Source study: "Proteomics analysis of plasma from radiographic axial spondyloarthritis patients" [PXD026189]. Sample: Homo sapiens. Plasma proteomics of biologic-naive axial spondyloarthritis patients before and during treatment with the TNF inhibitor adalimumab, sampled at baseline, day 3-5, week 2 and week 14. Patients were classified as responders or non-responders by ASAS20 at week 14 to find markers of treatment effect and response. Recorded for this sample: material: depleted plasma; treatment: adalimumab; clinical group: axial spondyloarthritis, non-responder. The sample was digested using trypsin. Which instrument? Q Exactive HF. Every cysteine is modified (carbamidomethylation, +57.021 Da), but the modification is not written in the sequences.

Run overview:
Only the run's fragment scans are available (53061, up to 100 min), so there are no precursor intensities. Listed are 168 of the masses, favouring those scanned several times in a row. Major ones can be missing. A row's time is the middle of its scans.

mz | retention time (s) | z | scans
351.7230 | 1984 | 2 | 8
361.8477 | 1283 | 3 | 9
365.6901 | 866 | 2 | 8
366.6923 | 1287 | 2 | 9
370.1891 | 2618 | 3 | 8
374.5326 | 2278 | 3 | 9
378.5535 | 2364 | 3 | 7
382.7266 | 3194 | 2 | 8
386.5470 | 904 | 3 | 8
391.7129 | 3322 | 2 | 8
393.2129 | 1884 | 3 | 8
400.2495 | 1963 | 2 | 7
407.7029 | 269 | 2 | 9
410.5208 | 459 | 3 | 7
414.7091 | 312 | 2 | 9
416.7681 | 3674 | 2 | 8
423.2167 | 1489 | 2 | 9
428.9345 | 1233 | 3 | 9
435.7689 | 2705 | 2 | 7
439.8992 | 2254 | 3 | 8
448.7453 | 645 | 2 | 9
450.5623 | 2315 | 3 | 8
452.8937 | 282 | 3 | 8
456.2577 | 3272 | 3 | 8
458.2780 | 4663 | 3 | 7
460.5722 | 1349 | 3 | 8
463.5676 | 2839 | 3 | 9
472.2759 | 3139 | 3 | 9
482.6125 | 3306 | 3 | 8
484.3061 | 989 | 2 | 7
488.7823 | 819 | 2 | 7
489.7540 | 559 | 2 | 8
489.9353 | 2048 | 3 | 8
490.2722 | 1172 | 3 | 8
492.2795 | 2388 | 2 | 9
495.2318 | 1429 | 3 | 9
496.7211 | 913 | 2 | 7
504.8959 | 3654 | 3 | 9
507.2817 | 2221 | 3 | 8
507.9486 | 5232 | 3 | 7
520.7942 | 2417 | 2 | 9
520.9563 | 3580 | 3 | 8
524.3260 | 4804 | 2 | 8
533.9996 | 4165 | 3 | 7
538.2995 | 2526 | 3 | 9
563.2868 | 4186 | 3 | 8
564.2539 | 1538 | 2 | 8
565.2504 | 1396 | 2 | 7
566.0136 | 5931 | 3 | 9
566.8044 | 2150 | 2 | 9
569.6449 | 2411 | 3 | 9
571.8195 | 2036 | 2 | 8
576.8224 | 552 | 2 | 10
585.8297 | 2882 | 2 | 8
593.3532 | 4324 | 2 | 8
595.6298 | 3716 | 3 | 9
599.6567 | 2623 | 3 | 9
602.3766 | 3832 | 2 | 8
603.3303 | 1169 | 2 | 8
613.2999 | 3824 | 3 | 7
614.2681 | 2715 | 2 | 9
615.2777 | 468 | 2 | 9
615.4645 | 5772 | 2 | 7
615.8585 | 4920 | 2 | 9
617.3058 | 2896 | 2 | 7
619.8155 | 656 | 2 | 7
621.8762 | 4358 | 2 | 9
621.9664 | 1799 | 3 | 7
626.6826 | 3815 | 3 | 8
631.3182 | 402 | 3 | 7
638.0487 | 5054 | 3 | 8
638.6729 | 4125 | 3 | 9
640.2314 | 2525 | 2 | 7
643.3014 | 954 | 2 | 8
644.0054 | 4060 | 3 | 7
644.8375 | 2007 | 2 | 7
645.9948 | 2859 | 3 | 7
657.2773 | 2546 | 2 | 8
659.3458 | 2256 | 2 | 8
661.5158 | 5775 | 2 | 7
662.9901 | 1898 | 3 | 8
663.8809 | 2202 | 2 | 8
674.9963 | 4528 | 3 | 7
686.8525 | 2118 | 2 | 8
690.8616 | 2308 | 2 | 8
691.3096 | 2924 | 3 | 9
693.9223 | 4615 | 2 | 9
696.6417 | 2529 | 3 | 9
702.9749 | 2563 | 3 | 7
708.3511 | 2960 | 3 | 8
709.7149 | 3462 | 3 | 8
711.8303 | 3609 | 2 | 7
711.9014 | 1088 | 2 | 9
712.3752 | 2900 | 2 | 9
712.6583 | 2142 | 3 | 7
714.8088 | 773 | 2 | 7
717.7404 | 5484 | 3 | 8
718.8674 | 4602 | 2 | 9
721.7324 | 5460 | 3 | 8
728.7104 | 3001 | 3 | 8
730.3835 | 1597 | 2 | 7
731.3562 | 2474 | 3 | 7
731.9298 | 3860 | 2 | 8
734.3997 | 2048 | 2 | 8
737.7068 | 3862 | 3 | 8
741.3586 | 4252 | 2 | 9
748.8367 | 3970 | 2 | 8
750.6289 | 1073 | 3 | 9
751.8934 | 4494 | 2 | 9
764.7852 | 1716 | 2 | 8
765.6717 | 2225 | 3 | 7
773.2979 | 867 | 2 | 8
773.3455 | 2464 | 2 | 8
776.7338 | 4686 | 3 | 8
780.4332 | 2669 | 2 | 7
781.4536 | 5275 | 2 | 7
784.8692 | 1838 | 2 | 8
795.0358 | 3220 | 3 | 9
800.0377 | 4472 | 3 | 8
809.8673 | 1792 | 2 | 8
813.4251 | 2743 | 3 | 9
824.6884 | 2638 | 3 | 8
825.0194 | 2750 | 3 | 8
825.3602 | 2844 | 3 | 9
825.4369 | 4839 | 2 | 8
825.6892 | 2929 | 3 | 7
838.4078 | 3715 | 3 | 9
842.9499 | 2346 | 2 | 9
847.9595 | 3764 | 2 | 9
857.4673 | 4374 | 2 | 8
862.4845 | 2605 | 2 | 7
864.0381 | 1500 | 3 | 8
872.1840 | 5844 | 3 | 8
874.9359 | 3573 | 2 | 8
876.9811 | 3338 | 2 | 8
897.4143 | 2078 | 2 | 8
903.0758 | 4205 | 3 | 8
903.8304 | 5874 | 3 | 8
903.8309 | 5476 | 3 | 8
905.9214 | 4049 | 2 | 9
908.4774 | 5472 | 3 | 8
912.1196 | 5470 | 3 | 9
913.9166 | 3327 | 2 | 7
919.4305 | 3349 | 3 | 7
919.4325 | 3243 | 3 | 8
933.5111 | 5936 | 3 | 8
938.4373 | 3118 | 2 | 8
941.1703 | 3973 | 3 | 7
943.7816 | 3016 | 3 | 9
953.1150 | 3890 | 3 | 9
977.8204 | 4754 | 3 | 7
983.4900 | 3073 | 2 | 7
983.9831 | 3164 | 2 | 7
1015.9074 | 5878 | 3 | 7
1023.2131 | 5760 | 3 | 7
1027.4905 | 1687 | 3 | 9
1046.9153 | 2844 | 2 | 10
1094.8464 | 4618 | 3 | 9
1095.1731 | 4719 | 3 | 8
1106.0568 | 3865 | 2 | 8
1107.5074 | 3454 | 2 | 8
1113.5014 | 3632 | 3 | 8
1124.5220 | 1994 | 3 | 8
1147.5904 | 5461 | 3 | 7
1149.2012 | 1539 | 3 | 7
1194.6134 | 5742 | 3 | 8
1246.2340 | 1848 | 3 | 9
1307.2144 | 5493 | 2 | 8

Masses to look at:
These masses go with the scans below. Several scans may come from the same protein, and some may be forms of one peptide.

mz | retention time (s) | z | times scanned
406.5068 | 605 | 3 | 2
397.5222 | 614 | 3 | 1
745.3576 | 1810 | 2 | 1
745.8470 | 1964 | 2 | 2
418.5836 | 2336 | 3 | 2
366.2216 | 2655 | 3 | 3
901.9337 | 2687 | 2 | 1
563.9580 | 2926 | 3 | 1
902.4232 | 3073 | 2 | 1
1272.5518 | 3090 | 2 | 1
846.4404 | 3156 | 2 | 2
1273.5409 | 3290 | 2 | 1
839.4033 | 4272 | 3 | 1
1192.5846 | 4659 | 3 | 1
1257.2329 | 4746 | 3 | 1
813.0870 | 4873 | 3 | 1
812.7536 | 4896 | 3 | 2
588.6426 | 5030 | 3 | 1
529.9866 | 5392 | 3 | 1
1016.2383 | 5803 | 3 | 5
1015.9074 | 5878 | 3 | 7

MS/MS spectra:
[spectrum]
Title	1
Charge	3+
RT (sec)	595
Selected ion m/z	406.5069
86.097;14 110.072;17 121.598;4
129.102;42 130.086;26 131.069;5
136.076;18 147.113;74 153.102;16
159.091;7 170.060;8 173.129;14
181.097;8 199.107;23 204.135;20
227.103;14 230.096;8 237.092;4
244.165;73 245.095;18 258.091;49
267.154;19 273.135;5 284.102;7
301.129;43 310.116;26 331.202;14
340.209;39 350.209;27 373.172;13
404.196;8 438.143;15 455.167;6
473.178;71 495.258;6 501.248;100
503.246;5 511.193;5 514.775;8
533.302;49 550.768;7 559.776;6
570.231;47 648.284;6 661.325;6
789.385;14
Ions assigned: {"y1 +K": 147.113, "y2 +P": 244.165, "y3 +C": 404.196, "y4 +P": 501.248, "y5 +M[+15.9949]": 648.284, "y6 2+ +P": 373.172, "b2 +YH": 301.129, "b4 +GD": 473.178, "b4 2+": 237.092, "b5 +P": 570.231, "y1-H2O": 129.102, "y1-NH3": 130.086, "b4-H2O": 455.167, "a2": 273.135, "internal-PC-CO": 230.096, "internal-PM[+15.9949]": 245.095, "internal-PC": 258.091, "internal-HGD": 310.116, "Imm-H": 110.072, "Imm-Y": 136.076}
Peptide candidates:
#1 YHGDPM[+15.9949]PCPK - 99%
From: Complement C1s subcomponent (C1S, P09871)

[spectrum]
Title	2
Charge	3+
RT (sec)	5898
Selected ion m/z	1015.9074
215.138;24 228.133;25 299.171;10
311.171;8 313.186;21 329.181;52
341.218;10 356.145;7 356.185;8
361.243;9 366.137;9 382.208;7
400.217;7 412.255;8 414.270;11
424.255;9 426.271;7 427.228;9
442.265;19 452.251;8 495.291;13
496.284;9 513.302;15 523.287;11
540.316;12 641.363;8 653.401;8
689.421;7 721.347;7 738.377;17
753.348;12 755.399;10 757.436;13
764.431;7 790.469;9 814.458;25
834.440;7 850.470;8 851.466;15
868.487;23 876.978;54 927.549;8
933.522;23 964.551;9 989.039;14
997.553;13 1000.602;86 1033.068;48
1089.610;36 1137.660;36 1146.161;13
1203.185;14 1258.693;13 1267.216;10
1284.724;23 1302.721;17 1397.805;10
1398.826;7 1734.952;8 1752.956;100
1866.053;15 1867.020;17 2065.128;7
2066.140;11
Ions assigned: {"y3 +TLK": 361.243, "y6 +SLQ": 689.421, "y7 +T": 790.469, "y9 +PL": 1000.602, "y10 +H": 1137.660, "y11 +F": 1284.724, "y12 +L": 1397.805, "y15 +PEE": 1752.956, "y15 2+": 876.978, "y16 +L": 1866.053, "y16 2+": 933.522, "y17 2+ +Q": 997.553, "y18 +A": 2065.128, "y18 2+": 1033.068, "y19 2+ +L": 1089.610, "y20 2+ +L": 1146.161, "y21 2+ +N": 1203.185, "y22 2+ +Q": 1267.216, "y23 2+ +A": 1302.721, "b2 +TL": 215.138, "b3 +N": 329.181, "b4 +L": 442.265, "b5 +A": 513.302, "b6 +Q": 641.363, "b7 +N": 755.399, "b8 +L": 868.487, "y15-H2O": 1734.952, "y17-NH3 2+": 989.039, "y22-NH3 2+": 1258.693, "b3-H2O": 311.171, "b4-H2O": 424.255, "b5-H2O": 495.291, "b7-NH3": 738.377, "b8-H2O": 850.470, "b8-NH3": 851.466, "b9-NH3": 964.551, "a4": 414.270, "internal-LN": 228.133, "internal-NLA": 299.171, "internal-LAQ": 313.186, "internal-LNL": 341.218, "internal-PEE": 356.145, "internal-LNLA": 412.255, "internal-LLAQ": 426.271, "internal-NLAQ": 427.228, "y18 isotope": 2066.140}
Peptide candidates:
#1 TLNLAQNLLAQLPEELFHPLTSLQTLK - 99%
From: Carboxypeptidase N subunit 2 (CPN2, P22792)

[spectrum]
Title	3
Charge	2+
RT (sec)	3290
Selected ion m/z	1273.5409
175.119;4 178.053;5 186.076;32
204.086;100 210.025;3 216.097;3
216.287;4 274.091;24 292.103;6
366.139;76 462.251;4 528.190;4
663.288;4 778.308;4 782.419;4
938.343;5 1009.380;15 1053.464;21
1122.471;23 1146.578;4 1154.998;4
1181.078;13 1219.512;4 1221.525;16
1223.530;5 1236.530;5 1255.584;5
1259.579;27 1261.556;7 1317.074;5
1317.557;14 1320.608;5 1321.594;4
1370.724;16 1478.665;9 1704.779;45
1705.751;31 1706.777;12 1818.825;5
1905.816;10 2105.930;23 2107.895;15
Ions assigned: {"y1 +R": 175.119, "y5": 663.288, "y6 +D": 778.308, "y7 +C": 938.343, "y8 +A": 1009.380, "y9 +L": 1122.471, "y10 +V": 1221.525, "y11 +V": 1320.608, "y13 +GT": 1478.665, "y15 +PE": 1704.779, "y16 +N": 1818.825, "y17 +S": 1905.816, "b2 +SQ": 216.097}
Peptide candidates:
#1 SQCTYSNPEGTVVLACDQ[+0.9840]AQCR isolated at M+1 - 90%
From: Carboxypeptidase N subunit 2 (CPN2, P22792)

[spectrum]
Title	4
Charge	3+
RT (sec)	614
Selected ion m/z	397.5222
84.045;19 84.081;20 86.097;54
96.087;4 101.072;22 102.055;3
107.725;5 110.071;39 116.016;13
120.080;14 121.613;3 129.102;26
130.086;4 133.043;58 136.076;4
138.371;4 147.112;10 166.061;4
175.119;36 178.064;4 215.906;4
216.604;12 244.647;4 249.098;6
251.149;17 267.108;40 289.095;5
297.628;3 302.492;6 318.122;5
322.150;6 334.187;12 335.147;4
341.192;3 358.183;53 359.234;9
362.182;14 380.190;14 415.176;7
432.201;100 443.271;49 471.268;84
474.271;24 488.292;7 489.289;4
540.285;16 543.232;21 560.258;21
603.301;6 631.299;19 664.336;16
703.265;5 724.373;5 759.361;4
Ions assigned: {"y1 +R": 175.119, "y2 +C": 335.147, "y3 +P": 432.201, "y3 2+": 216.604, "y4 +Q": 560.258, "b4": 358.183, "b5 +L": 471.268, "b6 +C": 631.299, "b7 +Q": 759.361, "y2-NH3": 318.122, "y3-NH3": 415.176, "y4-NH3": 543.232, "y5-NH3": 703.265, "a5": 443.271, "a6": 603.301, "internal-CQ": 289.095, "Imm-Q-NH3": 84.045, "Imm-L/I": 86.097, "Imm-Q": 101.072, "Imm-C(cam)": 133.043}
Peptide candidates:
#1 RSGGLCQPCR - 99%
From: Properdin (CFP, P27918)

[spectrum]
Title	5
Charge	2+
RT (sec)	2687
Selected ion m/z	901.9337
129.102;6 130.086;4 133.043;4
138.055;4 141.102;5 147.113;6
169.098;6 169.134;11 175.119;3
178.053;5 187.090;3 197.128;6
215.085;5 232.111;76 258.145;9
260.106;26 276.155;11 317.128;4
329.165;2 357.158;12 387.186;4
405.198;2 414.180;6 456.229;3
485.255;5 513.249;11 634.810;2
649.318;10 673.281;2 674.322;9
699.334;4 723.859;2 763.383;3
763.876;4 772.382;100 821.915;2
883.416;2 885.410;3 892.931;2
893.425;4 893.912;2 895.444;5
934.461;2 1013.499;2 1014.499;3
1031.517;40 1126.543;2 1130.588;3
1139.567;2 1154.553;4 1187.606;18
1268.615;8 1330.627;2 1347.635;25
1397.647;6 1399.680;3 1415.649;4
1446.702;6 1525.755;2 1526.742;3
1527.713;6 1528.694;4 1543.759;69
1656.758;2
Ions assigned: {"y1 +K": 147.113, "y2 +E": 276.155, "y3 +E": 405.198, "y5 +PF": 649.318, "y7 +RE": 934.461, "y8 +P": 1031.517, "y9 +V": 1130.588, "y10 +G": 1187.606, "y11 +C": 1347.635, "y11 2+": 674.322, "y12 +V": 1446.702, "y12 2+": 723.859, "y13 +P": 1543.759, "y13 2+": 772.382, "y14 2+ +V": 821.915, "b2 +CV": 260.106, "b3 +P": 357.158, "b4 +V": 456.229, "b6 +CG": 673.281, "b9 2+ +VPR": 513.249, "b10 +E": 1154.553, "b13 +PFE": 1527.713, "b14 +E": 1656.758, "y1-H2O": 129.102, "y1-NH3": 130.086, "y2-H2O": 258.145, "y3-H2O": 387.186, "y8-H2O": 1013.499, "y8-NH3": 1014.499, "y13-H2O": 1525.755, "y13-NH3": 1526.742, "y13-H2O 2+": 763.383, "y13-NH3 2+": 763.876, "a1": 133.043, "a2": 232.111, "a3": 329.165, "a10": 1126.543, "precursor-H2O 2+": 892.931, "precursor-NH3 2+": 893.425, "internal-VP-CO": 169.134, "internal-VP": 197.128, "internal-VCG": 317.128, "internal-PVCG": 414.180}
Peptide candidates:
#1 CVPVCGVPREPFEEK - 99%
From: Complement C1s subcomponent (C1S, P09871)

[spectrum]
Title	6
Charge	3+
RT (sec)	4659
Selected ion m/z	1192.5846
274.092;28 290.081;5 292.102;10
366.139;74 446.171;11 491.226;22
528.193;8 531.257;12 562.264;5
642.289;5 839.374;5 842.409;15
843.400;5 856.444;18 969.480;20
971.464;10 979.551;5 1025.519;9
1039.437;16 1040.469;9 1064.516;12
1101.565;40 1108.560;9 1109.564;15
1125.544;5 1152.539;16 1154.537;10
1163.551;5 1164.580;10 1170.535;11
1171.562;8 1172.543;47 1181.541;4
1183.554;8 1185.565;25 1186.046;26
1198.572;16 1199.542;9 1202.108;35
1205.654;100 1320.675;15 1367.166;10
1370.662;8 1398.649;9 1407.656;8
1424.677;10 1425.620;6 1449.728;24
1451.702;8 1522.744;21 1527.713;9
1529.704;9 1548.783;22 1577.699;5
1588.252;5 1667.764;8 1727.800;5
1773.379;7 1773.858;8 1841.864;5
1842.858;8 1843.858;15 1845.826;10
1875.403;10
Ions assigned: {"y9": 979.551, "y11 +PE": 1205.654, "y12 +D": 1320.675, "y13 +E": 1449.728, "y14 +V": 1548.783, "y22 2+": 1202.108, "y25 2+ +CGI": 1367.166, "y26 2+ +D": 1424.677, "b4": 531.257, "b7 +PVD": 842.409, "b10 +CGI": 1172.543, "b12 +PE": 1398.649, "b15 +SIE": 1727.800, "b16 +N": 1841.864, "b21 2+": 1185.565, "b27 2+": 1522.744, "b10-H2O": 1154.537, "internal-DCGI": 446.171, "internal-PVDCGI": 642.289, "b16 isotope": 1842.858, "b16 2nd isotope": 1843.858}
Peptide candidates:
#1 LKCQ[+0.9840]PVDCGIPESIENGKVEDPESTLFGSVIR isolated at M+1 - 90%
From: Complement C1s subcomponent (C1S, P09871)

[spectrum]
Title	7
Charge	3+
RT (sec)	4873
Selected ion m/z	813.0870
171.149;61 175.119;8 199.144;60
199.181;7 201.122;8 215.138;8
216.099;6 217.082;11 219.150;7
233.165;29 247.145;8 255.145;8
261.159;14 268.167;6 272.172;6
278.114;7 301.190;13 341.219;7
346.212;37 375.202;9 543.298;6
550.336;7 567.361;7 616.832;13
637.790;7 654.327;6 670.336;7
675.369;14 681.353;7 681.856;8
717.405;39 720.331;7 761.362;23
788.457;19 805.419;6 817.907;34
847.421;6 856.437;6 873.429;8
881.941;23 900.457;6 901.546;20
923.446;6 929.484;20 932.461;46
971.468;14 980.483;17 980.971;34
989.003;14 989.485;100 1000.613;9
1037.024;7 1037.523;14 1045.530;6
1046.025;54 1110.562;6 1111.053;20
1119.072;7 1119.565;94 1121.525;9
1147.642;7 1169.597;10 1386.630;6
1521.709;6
Ions assigned: {"y1 +R": 175.119, "y2 +P": 272.172, "y7": 717.405, "y9 +PD": 929.484, "y10 2+ +R": 543.298, "y11 2+ +F": 616.832, "y12 2+ +Q[+0.9840]": 681.353, "y13 +C": 1521.709, "y13 2+": 761.362, "y14 2+ +L": 817.907, "y15 2+ +Q": 881.941, "y16 2+ +T": 932.461, "y17 2+ +N": 989.485, "y18 2+ +L": 1046.025, "y19 2+ +F": 1119.565, "b2 +VV": 199.144, "b3 +F": 346.212, "y2-NH3": 255.145, "y15-NH3 2+": 873.429, "y16-H2O 2+": 923.446, "y17-H2O 2+": 980.483, "y17-NH3 2+": 980.971, "y18-H2O 2+": 1037.024, "y18-NH3 2+": 1037.523, "y19-H2O 2+": 1110.562, "y19-NH3 2+": 1111.053, "a2": 171.149, "internal-NT": 216.099, "internal-VF-CO": 219.150, "internal-FL-CO": 233.165, "internal-VF": 247.145, "internal-FL": 261.159, "internal-GLP": 268.167, "internal-FLN": 375.202, "y12 2+ isotope": 681.856}
Peptide candidates:
#1 VVFLNTQLCQ[+0.9840]FRPDAFGGLPR isolated at M+1 - 90%
From: Carboxypeptidase N subunit 2 (CPN2, P22792)

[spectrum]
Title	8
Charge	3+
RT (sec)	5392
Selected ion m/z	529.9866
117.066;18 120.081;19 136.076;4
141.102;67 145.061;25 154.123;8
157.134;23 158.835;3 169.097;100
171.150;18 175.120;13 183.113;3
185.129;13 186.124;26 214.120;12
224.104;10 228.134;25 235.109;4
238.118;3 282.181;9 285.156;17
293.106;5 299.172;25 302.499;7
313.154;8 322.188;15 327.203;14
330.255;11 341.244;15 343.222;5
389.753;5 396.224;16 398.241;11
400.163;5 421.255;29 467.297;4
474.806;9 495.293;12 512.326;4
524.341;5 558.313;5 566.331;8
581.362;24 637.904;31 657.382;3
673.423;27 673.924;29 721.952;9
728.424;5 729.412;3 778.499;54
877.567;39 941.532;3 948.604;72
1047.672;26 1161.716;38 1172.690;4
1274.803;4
Ions assigned: no ion series assigned
Peptide candidates: none found

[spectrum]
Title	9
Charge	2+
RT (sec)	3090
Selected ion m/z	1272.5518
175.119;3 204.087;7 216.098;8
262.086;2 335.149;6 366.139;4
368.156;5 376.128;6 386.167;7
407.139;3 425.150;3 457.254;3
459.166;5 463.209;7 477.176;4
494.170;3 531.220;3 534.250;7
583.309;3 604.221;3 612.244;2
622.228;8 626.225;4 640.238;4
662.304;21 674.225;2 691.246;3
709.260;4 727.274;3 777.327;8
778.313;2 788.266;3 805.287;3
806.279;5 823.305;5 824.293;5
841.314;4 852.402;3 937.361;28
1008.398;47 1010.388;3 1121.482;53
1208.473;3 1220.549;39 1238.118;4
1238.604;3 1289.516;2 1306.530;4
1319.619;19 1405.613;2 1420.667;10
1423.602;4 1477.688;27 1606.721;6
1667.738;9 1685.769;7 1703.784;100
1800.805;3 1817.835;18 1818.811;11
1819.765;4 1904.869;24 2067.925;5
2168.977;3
Ions assigned: {"y1 +R": 175.119, "y2 +C": 335.149, "y3 +Q": 463.209, "y4 +A": 534.250, "y5 +Q": 662.304, "y6 +D": 777.327, "y7 +C": 937.361, "y8 +A": 1008.398, "y9 +L": 1121.482, "y10 +V": 1220.549, "y11 +V": 1319.619, "y12 +T": 1420.667, "y13 +G": 1477.688, "y14 +E": 1606.721, "y15 +P": 1703.784, "y15 2+": 852.402, "y16 +N": 1817.835, "y17 +S": 1904.869, "y18 +Y": 2067.925, "y19 +T": 2168.977, "b2 +SQ": 216.098, "b3 +C": 376.128, "b4 +T": 477.176, "b5 +Y": 640.238, "b6 +S": 727.274, "b7 +N": 841.314, "b13": 1423.602, "y15-H2O": 1685.769, "y16-NH3": 1800.805, "b4-H2O": 459.166, "b5-H2O": 622.228, "b6-H2O": 709.260, "b7-H2O": 823.305, "b7-NH3": 824.293, "b12-H2O": 1306.530, "b13-H2O": 1405.613, "a5": 612.244, "internal-CT": 262.086, "internal-CTY-H2O": 407.139, "internal-CTY": 425.150, "internal-PEGTVV": 583.309}
Peptide candidates:
#1 SQCTYSNPEGTVVLACDQAQCR - 99%
From: Carboxypeptidase N subunit 2 (CPN2, P22792)

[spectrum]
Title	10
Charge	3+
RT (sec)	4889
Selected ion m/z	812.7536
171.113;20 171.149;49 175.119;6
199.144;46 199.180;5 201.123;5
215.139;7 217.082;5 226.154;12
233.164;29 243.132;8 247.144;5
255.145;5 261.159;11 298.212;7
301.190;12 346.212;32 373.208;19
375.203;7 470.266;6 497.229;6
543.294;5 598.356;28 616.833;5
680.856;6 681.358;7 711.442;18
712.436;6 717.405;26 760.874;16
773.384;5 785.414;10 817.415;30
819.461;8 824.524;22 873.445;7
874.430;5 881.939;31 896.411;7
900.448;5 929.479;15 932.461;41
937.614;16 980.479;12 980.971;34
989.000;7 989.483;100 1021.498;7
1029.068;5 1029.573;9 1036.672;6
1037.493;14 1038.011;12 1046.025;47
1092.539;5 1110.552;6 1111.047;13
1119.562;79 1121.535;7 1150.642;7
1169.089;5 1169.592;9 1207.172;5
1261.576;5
Ions assigned: {"y1 +R": 175.119, "y7": 717.405, "y9 +PD": 929.479, "y10 2+ +R": 543.294, "y11 2+ +F": 616.833, "y12 2+ +Q": 680.856, "y13 2+ +C": 760.874, "y14 2+ +L": 817.415, "y15 2+ +Q[+0.9840]": 881.939, "y16 2+ +T": 932.461, "y17 2+ +N": 989.483, "y18 2+ +L": 1046.025, "y19 2+ +F": 1119.562, "y20 2+ +V": 1169.089, "b2 +VV": 199.144, "b3 +F": 346.212, "y2-NH3": 255.145, "y17-H2O 2+": 980.479, "y17-NH3 2+": 980.971, "y19-H2O 2+": 1110.552, "y19-NH3 2+": 1111.047, "b7-H2O": 785.414, "a2": 171.149, "internal-GL": 171.113, "internal-Q[+0.9840]L-CO": 215.139, "internal-FL-CO": 233.164, "internal-Q[+0.9840]L": 243.132, "internal-VF": 247.144, "internal-FL": 261.159, "internal-FLN": 375.203, "y12 2+ isotope": 681.358, "y20 2+ isotope": 1169.592}
Peptide candidates:
#1 VVFLNTQ[+0.9840]LCQFRPDAFGGLPR - 99%
From: Carboxypeptidase N subunit 2 (CPN2, P22792)

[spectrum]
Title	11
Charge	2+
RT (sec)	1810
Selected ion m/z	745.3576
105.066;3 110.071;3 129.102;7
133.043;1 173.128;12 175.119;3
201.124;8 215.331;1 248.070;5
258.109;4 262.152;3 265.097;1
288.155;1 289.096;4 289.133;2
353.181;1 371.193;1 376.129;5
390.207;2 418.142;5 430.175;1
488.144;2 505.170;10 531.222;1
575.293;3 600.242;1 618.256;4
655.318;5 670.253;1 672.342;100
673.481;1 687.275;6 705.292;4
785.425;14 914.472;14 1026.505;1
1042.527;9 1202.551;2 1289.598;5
Ions assigned: {"y1 +R": 175.119, "y2 +S": 262.152, "y3 +Q": 390.207, "y5 +GQ": 575.293, "y6 +P": 672.342, "y7 +I": 785.425, "y8 +E": 914.472, "y9 +Q": 1042.527, "y10 +C": 1202.551, "y11 +S": 1289.598, "b2 +SI": 201.124, "b3 +S": 288.155, "b6 +CQE": 705.292, "y6-NH3": 655.318, "b4-H2O": 430.175, "b6-H2O": 687.275, "a2": 173.128, "internal-SC": 248.070, "internal-QE": 258.109, "internal-CQ": 289.096, "internal-QEI-H2O": 353.181, "internal-QEI": 371.193, "internal-SCQ": 376.129, "internal-CQE": 418.142, "internal-SCQE": 505.170, "internal-CQEI": 531.222, "Imm-C(cam)": 133.043}
Peptide candidates:
#1 SISCQEIPGQQSR - 99%
From: Properdin (CFP, P27918)

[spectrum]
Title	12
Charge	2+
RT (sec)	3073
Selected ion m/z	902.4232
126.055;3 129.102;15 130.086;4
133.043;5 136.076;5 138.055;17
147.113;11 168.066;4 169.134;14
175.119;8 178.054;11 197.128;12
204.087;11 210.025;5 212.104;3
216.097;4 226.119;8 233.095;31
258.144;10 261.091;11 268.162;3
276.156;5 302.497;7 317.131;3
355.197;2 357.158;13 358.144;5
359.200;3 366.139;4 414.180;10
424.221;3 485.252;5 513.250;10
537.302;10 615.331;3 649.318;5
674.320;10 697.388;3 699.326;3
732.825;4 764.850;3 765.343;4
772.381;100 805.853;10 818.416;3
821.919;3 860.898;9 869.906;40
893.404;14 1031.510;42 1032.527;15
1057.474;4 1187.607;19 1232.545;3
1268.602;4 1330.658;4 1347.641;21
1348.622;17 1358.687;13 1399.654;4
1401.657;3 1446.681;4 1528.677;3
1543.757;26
Ions assigned: no ion series assigned
Peptide candidates: not identified

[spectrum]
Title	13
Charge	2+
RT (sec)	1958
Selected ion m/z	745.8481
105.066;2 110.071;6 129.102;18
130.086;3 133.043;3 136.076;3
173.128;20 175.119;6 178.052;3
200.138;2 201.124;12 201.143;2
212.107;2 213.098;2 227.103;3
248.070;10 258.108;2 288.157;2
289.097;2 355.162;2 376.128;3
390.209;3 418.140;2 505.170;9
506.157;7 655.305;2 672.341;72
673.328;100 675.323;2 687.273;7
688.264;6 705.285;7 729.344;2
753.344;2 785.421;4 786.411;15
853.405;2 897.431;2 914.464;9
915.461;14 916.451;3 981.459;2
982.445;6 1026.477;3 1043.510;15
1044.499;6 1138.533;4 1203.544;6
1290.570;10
Against scan 11, the neutral mass is about 0.98 Da heavier. Recurring here: scan 11's b2, b3, b6, y1 and y3. Moved by the same mass: that scan's y6 to 673.328, y7 to 786.411, y8 to 915.461, y9 to 1043.510, y10 to 1203.544.
Ions assigned: {"y1 +R": 175.119, "y3 +QS": 390.209, "y6 +PGQ[+0.9840]": 673.328, "y7 +I": 786.411, "y8 +E": 915.461, "y9 +Q": 1043.510, "y10 +C": 1203.544, "y11 +S": 1290.570, "b2 +SI": 201.124, "b3 +S": 288.157, "b6 +CQE": 705.285, "y9-NH3": 1026.477, "b6-H2O": 687.273, "b6-NH3": 688.264, "a2": 173.128, "internal-SC": 248.070, "internal-QE": 258.108, "internal-CQ": 289.097, "internal-SCQ": 376.128, "internal-CQE": 418.140, "internal-SCQE": 505.170, "Imm-C(cam)": 133.043}
Peptide candidates:
#1 SISCQEIPGQ[+0.9840]QSR - 90%
From: Properdin (CFP, P27918)

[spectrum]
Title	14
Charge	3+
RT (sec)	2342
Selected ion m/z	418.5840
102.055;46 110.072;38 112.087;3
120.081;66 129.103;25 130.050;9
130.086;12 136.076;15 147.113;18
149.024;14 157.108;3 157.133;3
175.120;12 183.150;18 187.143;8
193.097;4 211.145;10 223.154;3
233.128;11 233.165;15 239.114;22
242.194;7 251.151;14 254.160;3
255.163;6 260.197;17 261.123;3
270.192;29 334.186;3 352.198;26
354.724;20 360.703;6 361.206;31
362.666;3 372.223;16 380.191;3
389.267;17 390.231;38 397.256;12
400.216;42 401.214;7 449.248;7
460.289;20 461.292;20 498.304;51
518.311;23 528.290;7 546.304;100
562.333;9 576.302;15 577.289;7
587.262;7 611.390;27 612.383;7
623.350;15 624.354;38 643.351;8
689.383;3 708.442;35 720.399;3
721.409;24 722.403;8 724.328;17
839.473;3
Ions assigned: {"y1 +K": 147.113, "y2 +L": 260.197, "y3 +H": 397.256, "y4 +T": 498.304, "y5 +L": 611.390, "y6 +P": 708.442, "y6 2+": 354.724, "b2 +RL": 270.192, "b4 +FQ[+0.9840]": 546.304, "b5 +P": 643.351, "y1-H2O": 129.103, "y1-NH3": 130.086, "b4-H2O": 528.290, "b7-H2O": 839.473, "a3": 389.267, "a4": 518.311, "internal-PL-CO": 183.150, "internal-PL": 211.145, "internal-HL-CO": 223.154, "internal-TH": 239.114, "internal-HL": 251.151, "internal-LTH-H2O": 334.186, "internal-LTH": 352.198, "internal-PLTH": 449.248, "internal-PLTHL": 562.333, "Imm-H": 110.072, "Imm-R-NH3": 112.087, "Imm-F": 120.081}
Peptide candidates:
#1 RLFQ[+0.9840]PLTHLK - 95%
From: Carboxypeptidase N subunit 2 (CPN2, P22792)

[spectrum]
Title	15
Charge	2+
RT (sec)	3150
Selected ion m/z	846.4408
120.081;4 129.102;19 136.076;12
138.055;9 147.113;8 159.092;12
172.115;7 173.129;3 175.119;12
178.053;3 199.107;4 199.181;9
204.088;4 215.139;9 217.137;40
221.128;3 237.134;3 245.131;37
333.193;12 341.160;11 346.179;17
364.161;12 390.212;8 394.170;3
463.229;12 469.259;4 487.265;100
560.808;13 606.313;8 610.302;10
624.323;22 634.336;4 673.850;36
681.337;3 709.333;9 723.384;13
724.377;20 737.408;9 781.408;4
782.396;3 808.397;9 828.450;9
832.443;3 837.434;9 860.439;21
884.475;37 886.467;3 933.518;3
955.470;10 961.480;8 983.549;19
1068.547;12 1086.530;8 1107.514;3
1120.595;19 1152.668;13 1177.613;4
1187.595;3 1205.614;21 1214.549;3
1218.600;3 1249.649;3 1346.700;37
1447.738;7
Ions assigned: {"y1 +K": 147.113, "y2 +W": 333.193, "y3 +G": 390.212, "y4 +P": 487.265, "y5 +H": 624.323, "y6 +I": 737.408, "y7 +F": 884.475, "y8 +V": 983.549, "y9 +H": 1120.595, "y9 2+": 560.808, "y10 +E": 1249.649, "y11 +P": 1346.700, "y11 2+": 673.850, "y12 +T": 1447.738, "y12 2+": 724.377, "b2 +ML": 245.131, "b3 +T": 346.179, "b6 +PEH": 709.333, "b7 +V": 808.397, "b8 +F": 955.470, "b9 +I": 1068.547, "b10 +H": 1205.614, "y1-H2O": 129.102, "b10-H2O": 1187.595, "a2": 217.137, "a6": 681.337, "a10": 1177.613, "precursor-H2O 2+": 837.434, "internal-TP": 199.107, "internal-LT": 215.139, "internal-HV": 237.134, "internal-PGW": 341.160, "internal-PEH": 364.161, "internal-PEHV": 463.229, "internal-PEHVFI": 723.384, "Imm-F": 120.081, "Imm-W": 159.092}
Peptide candidates:
#1 MLTPEHVFIHPGWK - 99%
From: Complement C1s subcomponent (C1S, P09871)

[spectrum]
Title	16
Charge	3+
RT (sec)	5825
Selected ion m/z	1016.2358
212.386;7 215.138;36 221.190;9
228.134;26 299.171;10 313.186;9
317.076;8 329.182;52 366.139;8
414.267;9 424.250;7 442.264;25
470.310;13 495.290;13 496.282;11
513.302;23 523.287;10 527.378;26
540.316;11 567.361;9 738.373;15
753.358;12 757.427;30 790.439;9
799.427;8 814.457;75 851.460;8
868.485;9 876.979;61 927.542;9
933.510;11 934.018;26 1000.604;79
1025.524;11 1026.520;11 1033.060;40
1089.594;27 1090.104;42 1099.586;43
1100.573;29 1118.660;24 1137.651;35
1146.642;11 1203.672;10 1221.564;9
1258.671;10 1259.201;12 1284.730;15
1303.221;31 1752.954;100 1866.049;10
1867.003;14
Relative to scan 2, the neutral mass is about 0.99 Da heavier. Shared peaks include scan 2's b8, y9, y10, y11, y15, y15 2+, y16 and y16 2+. Shifted by that mass, divided by the ion's charge: scan 2's y19 2+ to 1090.104, y20 2+ to 1146.642, y21 2+ to 1203.672, y23 2+ to 1303.221.
Ions assigned: {"y9": 1000.604, "y10 +H": 1137.651, "y11 +F": 1284.730, "y15": 1752.954, "y15 2+": 876.979, "y16 +L": 1866.049, "y16 2+": 933.510, "y19 2+ +LAQ[+0.9840]": 1090.104, "y20 2+ +L": 1146.642, "y21 2+ +N": 1203.672, "y23 2+ +AQ": 1303.221, "b2 +TL": 215.138, "b3 +N": 329.182, "b4 +L": 442.264, "b5 +A": 513.302, "b8 +QNL": 868.485, "b4-H2O": 424.250, "b5-H2O": 495.290, "b5-NH3": 496.282, "b7-NH3": 738.373, "b8-NH3": 851.460, "internal-LN": 228.134, "internal-NLA": 299.171, "internal-LAQ": 313.186, "internal-PEELFH": 753.358}
Peptide candidates:
#1 TLNLAQNLLAQ[+0.9840]LPEELFHPLTSLQTLK - 55%
#2 TLNLAQNLLAQLPEELFHPLTSLQTLK isolated at M+1 - 10%
#3 something unlisted - 35%
From: Carboxypeptidase N subunit 2 (CPN2, P22792), if the peptide is right

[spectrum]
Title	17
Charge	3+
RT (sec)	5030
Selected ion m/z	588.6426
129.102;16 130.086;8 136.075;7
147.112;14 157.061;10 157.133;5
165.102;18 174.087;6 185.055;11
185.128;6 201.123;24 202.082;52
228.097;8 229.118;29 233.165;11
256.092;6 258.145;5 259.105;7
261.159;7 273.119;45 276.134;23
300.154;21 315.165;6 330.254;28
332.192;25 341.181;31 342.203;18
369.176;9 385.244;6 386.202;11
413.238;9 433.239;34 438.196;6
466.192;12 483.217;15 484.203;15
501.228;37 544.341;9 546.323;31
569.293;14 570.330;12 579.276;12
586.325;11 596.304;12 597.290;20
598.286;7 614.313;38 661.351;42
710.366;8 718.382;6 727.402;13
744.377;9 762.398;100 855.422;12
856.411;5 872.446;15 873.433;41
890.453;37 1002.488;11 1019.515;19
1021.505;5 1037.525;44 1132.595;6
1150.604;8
Ions assigned: {"y1 +K": 147.112, "y3 +GQ": 332.192, "y4 +T": 433.239, "y5 +L": 546.323, "y6 +D": 661.351, "y7 +T": 762.398, "y8 +Q": 890.453, "y9 +F": 1037.525, "y10 +I": 1150.604, "b2 +SN": 202.082, "b3 +A": 273.119, "b4 +L": 386.202, "b5 +D": 501.228, "b6 +I": 614.313, "b7 +I": 727.402, "y1-H2O": 129.102, "y1-NH3": 130.086, "y2-NH3": 258.145, "y3-NH3": 315.165, "y8-H2O": 872.446, "y8-NH3": 873.433, "y9-H2O": 1019.515, "y10-H2O": 1132.595, "b2-NH3": 185.055, "b3-NH3": 256.092, "b4-NH3": 369.176, "b5-H2O": 483.217, "b5-NH3": 484.203, "b6-H2O": 596.304, "b6-NH3": 597.290, "b7-NH3": 710.366, "a2": 174.087, "internal-AL-CO": 157.133, "internal-AL": 185.128, "internal-LD-CO": 201.123, "internal-LD": 229.118, "internal-IF-CO": 233.165, "internal-IF": 261.159, "internal-FQ": 276.134, "internal-ALD": 300.154, "internal-LDI": 342.203, "internal-ALDI": 413.238}
Peptide candidates:
#1 SNALDIIFQTDLTGQK - 99%
From: Complement C1s subcomponent (C1S, P09871)

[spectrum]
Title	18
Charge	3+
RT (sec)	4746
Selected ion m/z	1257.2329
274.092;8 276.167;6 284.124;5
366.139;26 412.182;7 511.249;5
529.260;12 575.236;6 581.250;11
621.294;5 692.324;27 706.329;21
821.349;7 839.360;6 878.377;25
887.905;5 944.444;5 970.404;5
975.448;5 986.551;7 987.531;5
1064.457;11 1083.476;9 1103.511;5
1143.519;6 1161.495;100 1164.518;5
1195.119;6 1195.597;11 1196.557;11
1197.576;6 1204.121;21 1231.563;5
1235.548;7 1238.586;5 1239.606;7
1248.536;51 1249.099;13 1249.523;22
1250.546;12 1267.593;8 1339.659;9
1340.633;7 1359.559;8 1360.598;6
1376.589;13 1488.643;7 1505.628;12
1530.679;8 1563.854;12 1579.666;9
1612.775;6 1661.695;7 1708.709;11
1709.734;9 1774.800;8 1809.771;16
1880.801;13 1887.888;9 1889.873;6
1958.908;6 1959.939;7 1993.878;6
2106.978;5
Ions assigned: {"y10 2+": 529.260, "y17": 1774.800, "y17 2+": 887.905, "y30 2+": 1530.679, "b10": 1064.457, "y23-H2O 2+": 1164.518, "precursor-NH3 3+": 1250.546}
Peptide candidates:
#1 QSSSYGPHGYGSGRSSSRGPYESGSGHSSGLGHQESR isolated at M+3 - 60%
#2 something unlisted - 40%
From: Hornerin (HRNR, Q86YZ3), a common contaminant, if the peptide is right

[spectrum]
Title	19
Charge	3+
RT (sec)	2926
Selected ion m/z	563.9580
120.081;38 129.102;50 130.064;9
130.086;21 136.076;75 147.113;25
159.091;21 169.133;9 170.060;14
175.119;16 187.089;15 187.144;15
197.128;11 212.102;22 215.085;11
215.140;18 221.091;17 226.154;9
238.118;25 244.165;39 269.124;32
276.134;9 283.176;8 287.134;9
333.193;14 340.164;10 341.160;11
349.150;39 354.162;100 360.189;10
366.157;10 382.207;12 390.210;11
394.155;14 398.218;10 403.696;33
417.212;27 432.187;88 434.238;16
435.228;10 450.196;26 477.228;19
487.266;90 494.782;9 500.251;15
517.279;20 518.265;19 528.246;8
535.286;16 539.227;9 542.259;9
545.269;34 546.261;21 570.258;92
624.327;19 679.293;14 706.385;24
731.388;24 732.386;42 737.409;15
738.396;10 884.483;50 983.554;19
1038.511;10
Compared with scan 15, the neutral mass is about 2.01 Da lighter. Recurring here: scan 15's y1, y2, y3, y4, y5, y6, y7 and y8.
Ions assigned: {"y1 +K": 147.113, "y2 +W": 333.193, "y3 +G": 390.210, "y4 +P": 487.266, "y5 +H": 624.327, "y6 +I": 737.409, "y7 +F": 884.483, "y8 +V": 983.554, "b5": 570.258, "b6 2+ +H": 354.162, "b7 2+ +V": 403.696, "b8 2+ +F": 477.228, "y1-H2O": 129.102, "y1-NH3": 130.086, "b2-CH4SO": 197.128, "internal-PGW": 341.160, "internal-FIH": 398.218, "Imm-F": 120.081, "Imm-W": 159.091}
Peptide candidates:
#1 M[+15.9949]LTPE[-18.0106]HVFIHPGWK - 50%
#2 M[+15.9949]LT[-18.0106]PEHVFIHPGWK - 35%
#3 something unlisted - 15%
From: Complement C1s subcomponent (C1S, P09871)

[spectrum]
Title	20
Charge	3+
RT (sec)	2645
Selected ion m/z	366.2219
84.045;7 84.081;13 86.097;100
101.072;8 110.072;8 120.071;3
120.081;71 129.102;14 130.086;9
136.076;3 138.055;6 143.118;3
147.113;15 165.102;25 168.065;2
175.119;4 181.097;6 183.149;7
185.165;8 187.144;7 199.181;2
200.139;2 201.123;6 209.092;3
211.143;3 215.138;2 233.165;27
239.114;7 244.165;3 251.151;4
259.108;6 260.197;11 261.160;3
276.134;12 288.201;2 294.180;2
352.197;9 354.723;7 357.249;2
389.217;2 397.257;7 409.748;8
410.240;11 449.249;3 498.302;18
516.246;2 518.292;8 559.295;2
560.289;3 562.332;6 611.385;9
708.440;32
Relative to scan 14, the neutral mass is about 157.09 Da lighter. Shared peaks include that scan's y1, y2, y3, y4, y5, y6 and y6 2+. Moved by the same mass: that scan's b4 to 389.217 (b3 here).
Ions assigned: {"y1 +K": 147.113, "y2 +L": 260.197, "y3 +H": 397.257, "y4 +T": 498.302, "y5 +L": 611.385, "y6 +P": 708.440, "y6 2+": 354.723, "b2 +LF": 261.160, "b3 +Q": 389.217, "y1-H2O": 129.102, "y1-NH3": 130.086, "y7-H2O 2+": 409.748, "y7-NH3 2+": 410.240, "a2": 233.165, "internal-PL-CO": 183.149, "internal-LT-CO": 187.144, "internal-PL": 211.143, "internal-LT": 215.138, "internal-TH": 239.114, "internal-HL": 251.151, "internal-FQ": 276.134, "internal-LTH": 352.197, "internal-PLTH": 449.249, "internal-PLTHL": 562.332, "Imm-Q-NH3": 84.045, "Imm-K-NH3": 84.081, "Imm-L/I": 86.097, "Imm-Q": 101.072, "Imm-H": 110.072, "Imm-F": 120.081}
Peptide candidates:
#1 LFQPLTHLK - 99%
From: Carboxypeptidase N subunit 2 (CPN2, P22792)

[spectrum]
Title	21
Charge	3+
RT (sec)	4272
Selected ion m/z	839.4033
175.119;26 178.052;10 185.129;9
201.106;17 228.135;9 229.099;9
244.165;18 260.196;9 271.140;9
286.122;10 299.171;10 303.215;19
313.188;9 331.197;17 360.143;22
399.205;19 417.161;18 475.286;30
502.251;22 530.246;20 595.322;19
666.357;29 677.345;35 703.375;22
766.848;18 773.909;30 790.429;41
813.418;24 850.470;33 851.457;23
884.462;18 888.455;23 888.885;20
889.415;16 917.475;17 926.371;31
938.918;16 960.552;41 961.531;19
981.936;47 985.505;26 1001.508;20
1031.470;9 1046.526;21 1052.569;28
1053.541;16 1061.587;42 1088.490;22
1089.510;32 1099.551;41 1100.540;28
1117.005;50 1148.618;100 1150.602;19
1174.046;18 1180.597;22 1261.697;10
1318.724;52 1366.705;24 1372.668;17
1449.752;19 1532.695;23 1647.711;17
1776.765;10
Ions assigned: {"y1 +R": 175.119, "y2 +K": 303.215, "y4 +YQ[+0.9840]": 595.322, "y5 +A": 666.357, "y6 +F": 813.418, "y7 +A": 884.462, "y8 +T": 985.505, "y9 +N": 1099.551, "y11 +CL": 1372.668, "y12 +C": 1532.695, "y12 2+": 766.848, "y13 +D": 1647.711, "y14 +E": 1776.765, "y14 2+": 888.885, "y16 2+ +SV": 981.936, "y17 2+ +V": 1031.470, "y19 2+ +GG": 1088.490, "y20 2+ +G": 1117.005, "b10-H2O": 851.457, "internal-LGG": 228.135, "internal-GGGV": 271.140}
Peptide candidates:
#1 GLLGGGVSVEDCCLNTAFAYQ[+0.9840]KR - 98%
From: Properdin (CFP, P27918)

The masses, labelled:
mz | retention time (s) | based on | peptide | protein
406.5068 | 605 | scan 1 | YHGDPM[+15.9949]PCPK | C1S
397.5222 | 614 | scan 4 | RSGGLCQPCR | CFP
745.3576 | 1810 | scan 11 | SISCQEIPGQQSR | CFP
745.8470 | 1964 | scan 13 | SISCQEIPGQ[+0.9840]QSR | CFP
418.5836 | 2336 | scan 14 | RLFQ[+0.9840]PLTHLK | CPN2
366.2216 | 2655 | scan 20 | LFQPLTHLK | CPN2
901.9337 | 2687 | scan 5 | CVPVCGVPREPFEEK | C1S
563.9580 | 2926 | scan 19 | M[+15.9949]LTPE[-18.0106]HVFIHPGWK (site uncertain) | C1S
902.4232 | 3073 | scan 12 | no label | -
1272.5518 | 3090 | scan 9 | SQCTYSNPEGTVVLACDQAQCR | CPN2
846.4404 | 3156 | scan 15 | MLTPEHVFIHPGWK | C1S
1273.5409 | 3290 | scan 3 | SQCTYSNPEGTVVLACDQ[+0.9840]AQCR isolated at M+1 | CPN2
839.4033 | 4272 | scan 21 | GLLGGGVSVEDCCLNTAFAYQ[+0.9840]KR | CFP
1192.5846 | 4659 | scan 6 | LKCQ[+0.9840]PVDCGIPESIENGKVEDPESTLFGSVIR isolated at M+1 | C1S
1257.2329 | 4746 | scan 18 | QSSSYGPHGYGSGRSSSRGPYESGSGHSSGLGHQESR isolated at M+3 (uncertain) | HRNR, a contaminant, if the peptide is right
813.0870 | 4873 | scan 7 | VVFLNTQLCQ[+0.9840]FRPDAFGGLPR isolated at M+1 | CPN2
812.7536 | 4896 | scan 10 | VVFLNTQ[+0.9840]LCQFRPDAFGGLPR | CPN2
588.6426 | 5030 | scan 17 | SNALDIIFQTDLTGQK | C1S
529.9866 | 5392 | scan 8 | no label | -
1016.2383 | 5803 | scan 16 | TLNLAQNLLAQ[+0.9840]LPEELFHPLTSLQTLK (uncertain) | CPN2, if the peptide is right
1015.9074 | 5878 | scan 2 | TLNLAQNLLAQLPEELFHPLTSLQTLK | CPN2

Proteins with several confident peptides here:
- Scans 1, 5, 6, 15, 17 and 19: 5 peptides of Complement C1s subcomponent (C1S, P09871). These scans cover residues 265-280, 287-296, 352-383, 421-435 and 502-515 of its 688 residues.
- Scans 2, 3, 7, 9, 10, 14 and 20: 5 peptides of Carboxypeptidase N subunit 2 (CPN2, P22792). These scans cover residues 78-98, 163-199 and 479-500 of its 545 residues. Scan 16 may belong here too.
- Scans 4, 11, 13 and 21: 3 peptides of Properdin (CFP, P27918). These scans cover residues 45-76 and 334-346 of its 469 residues.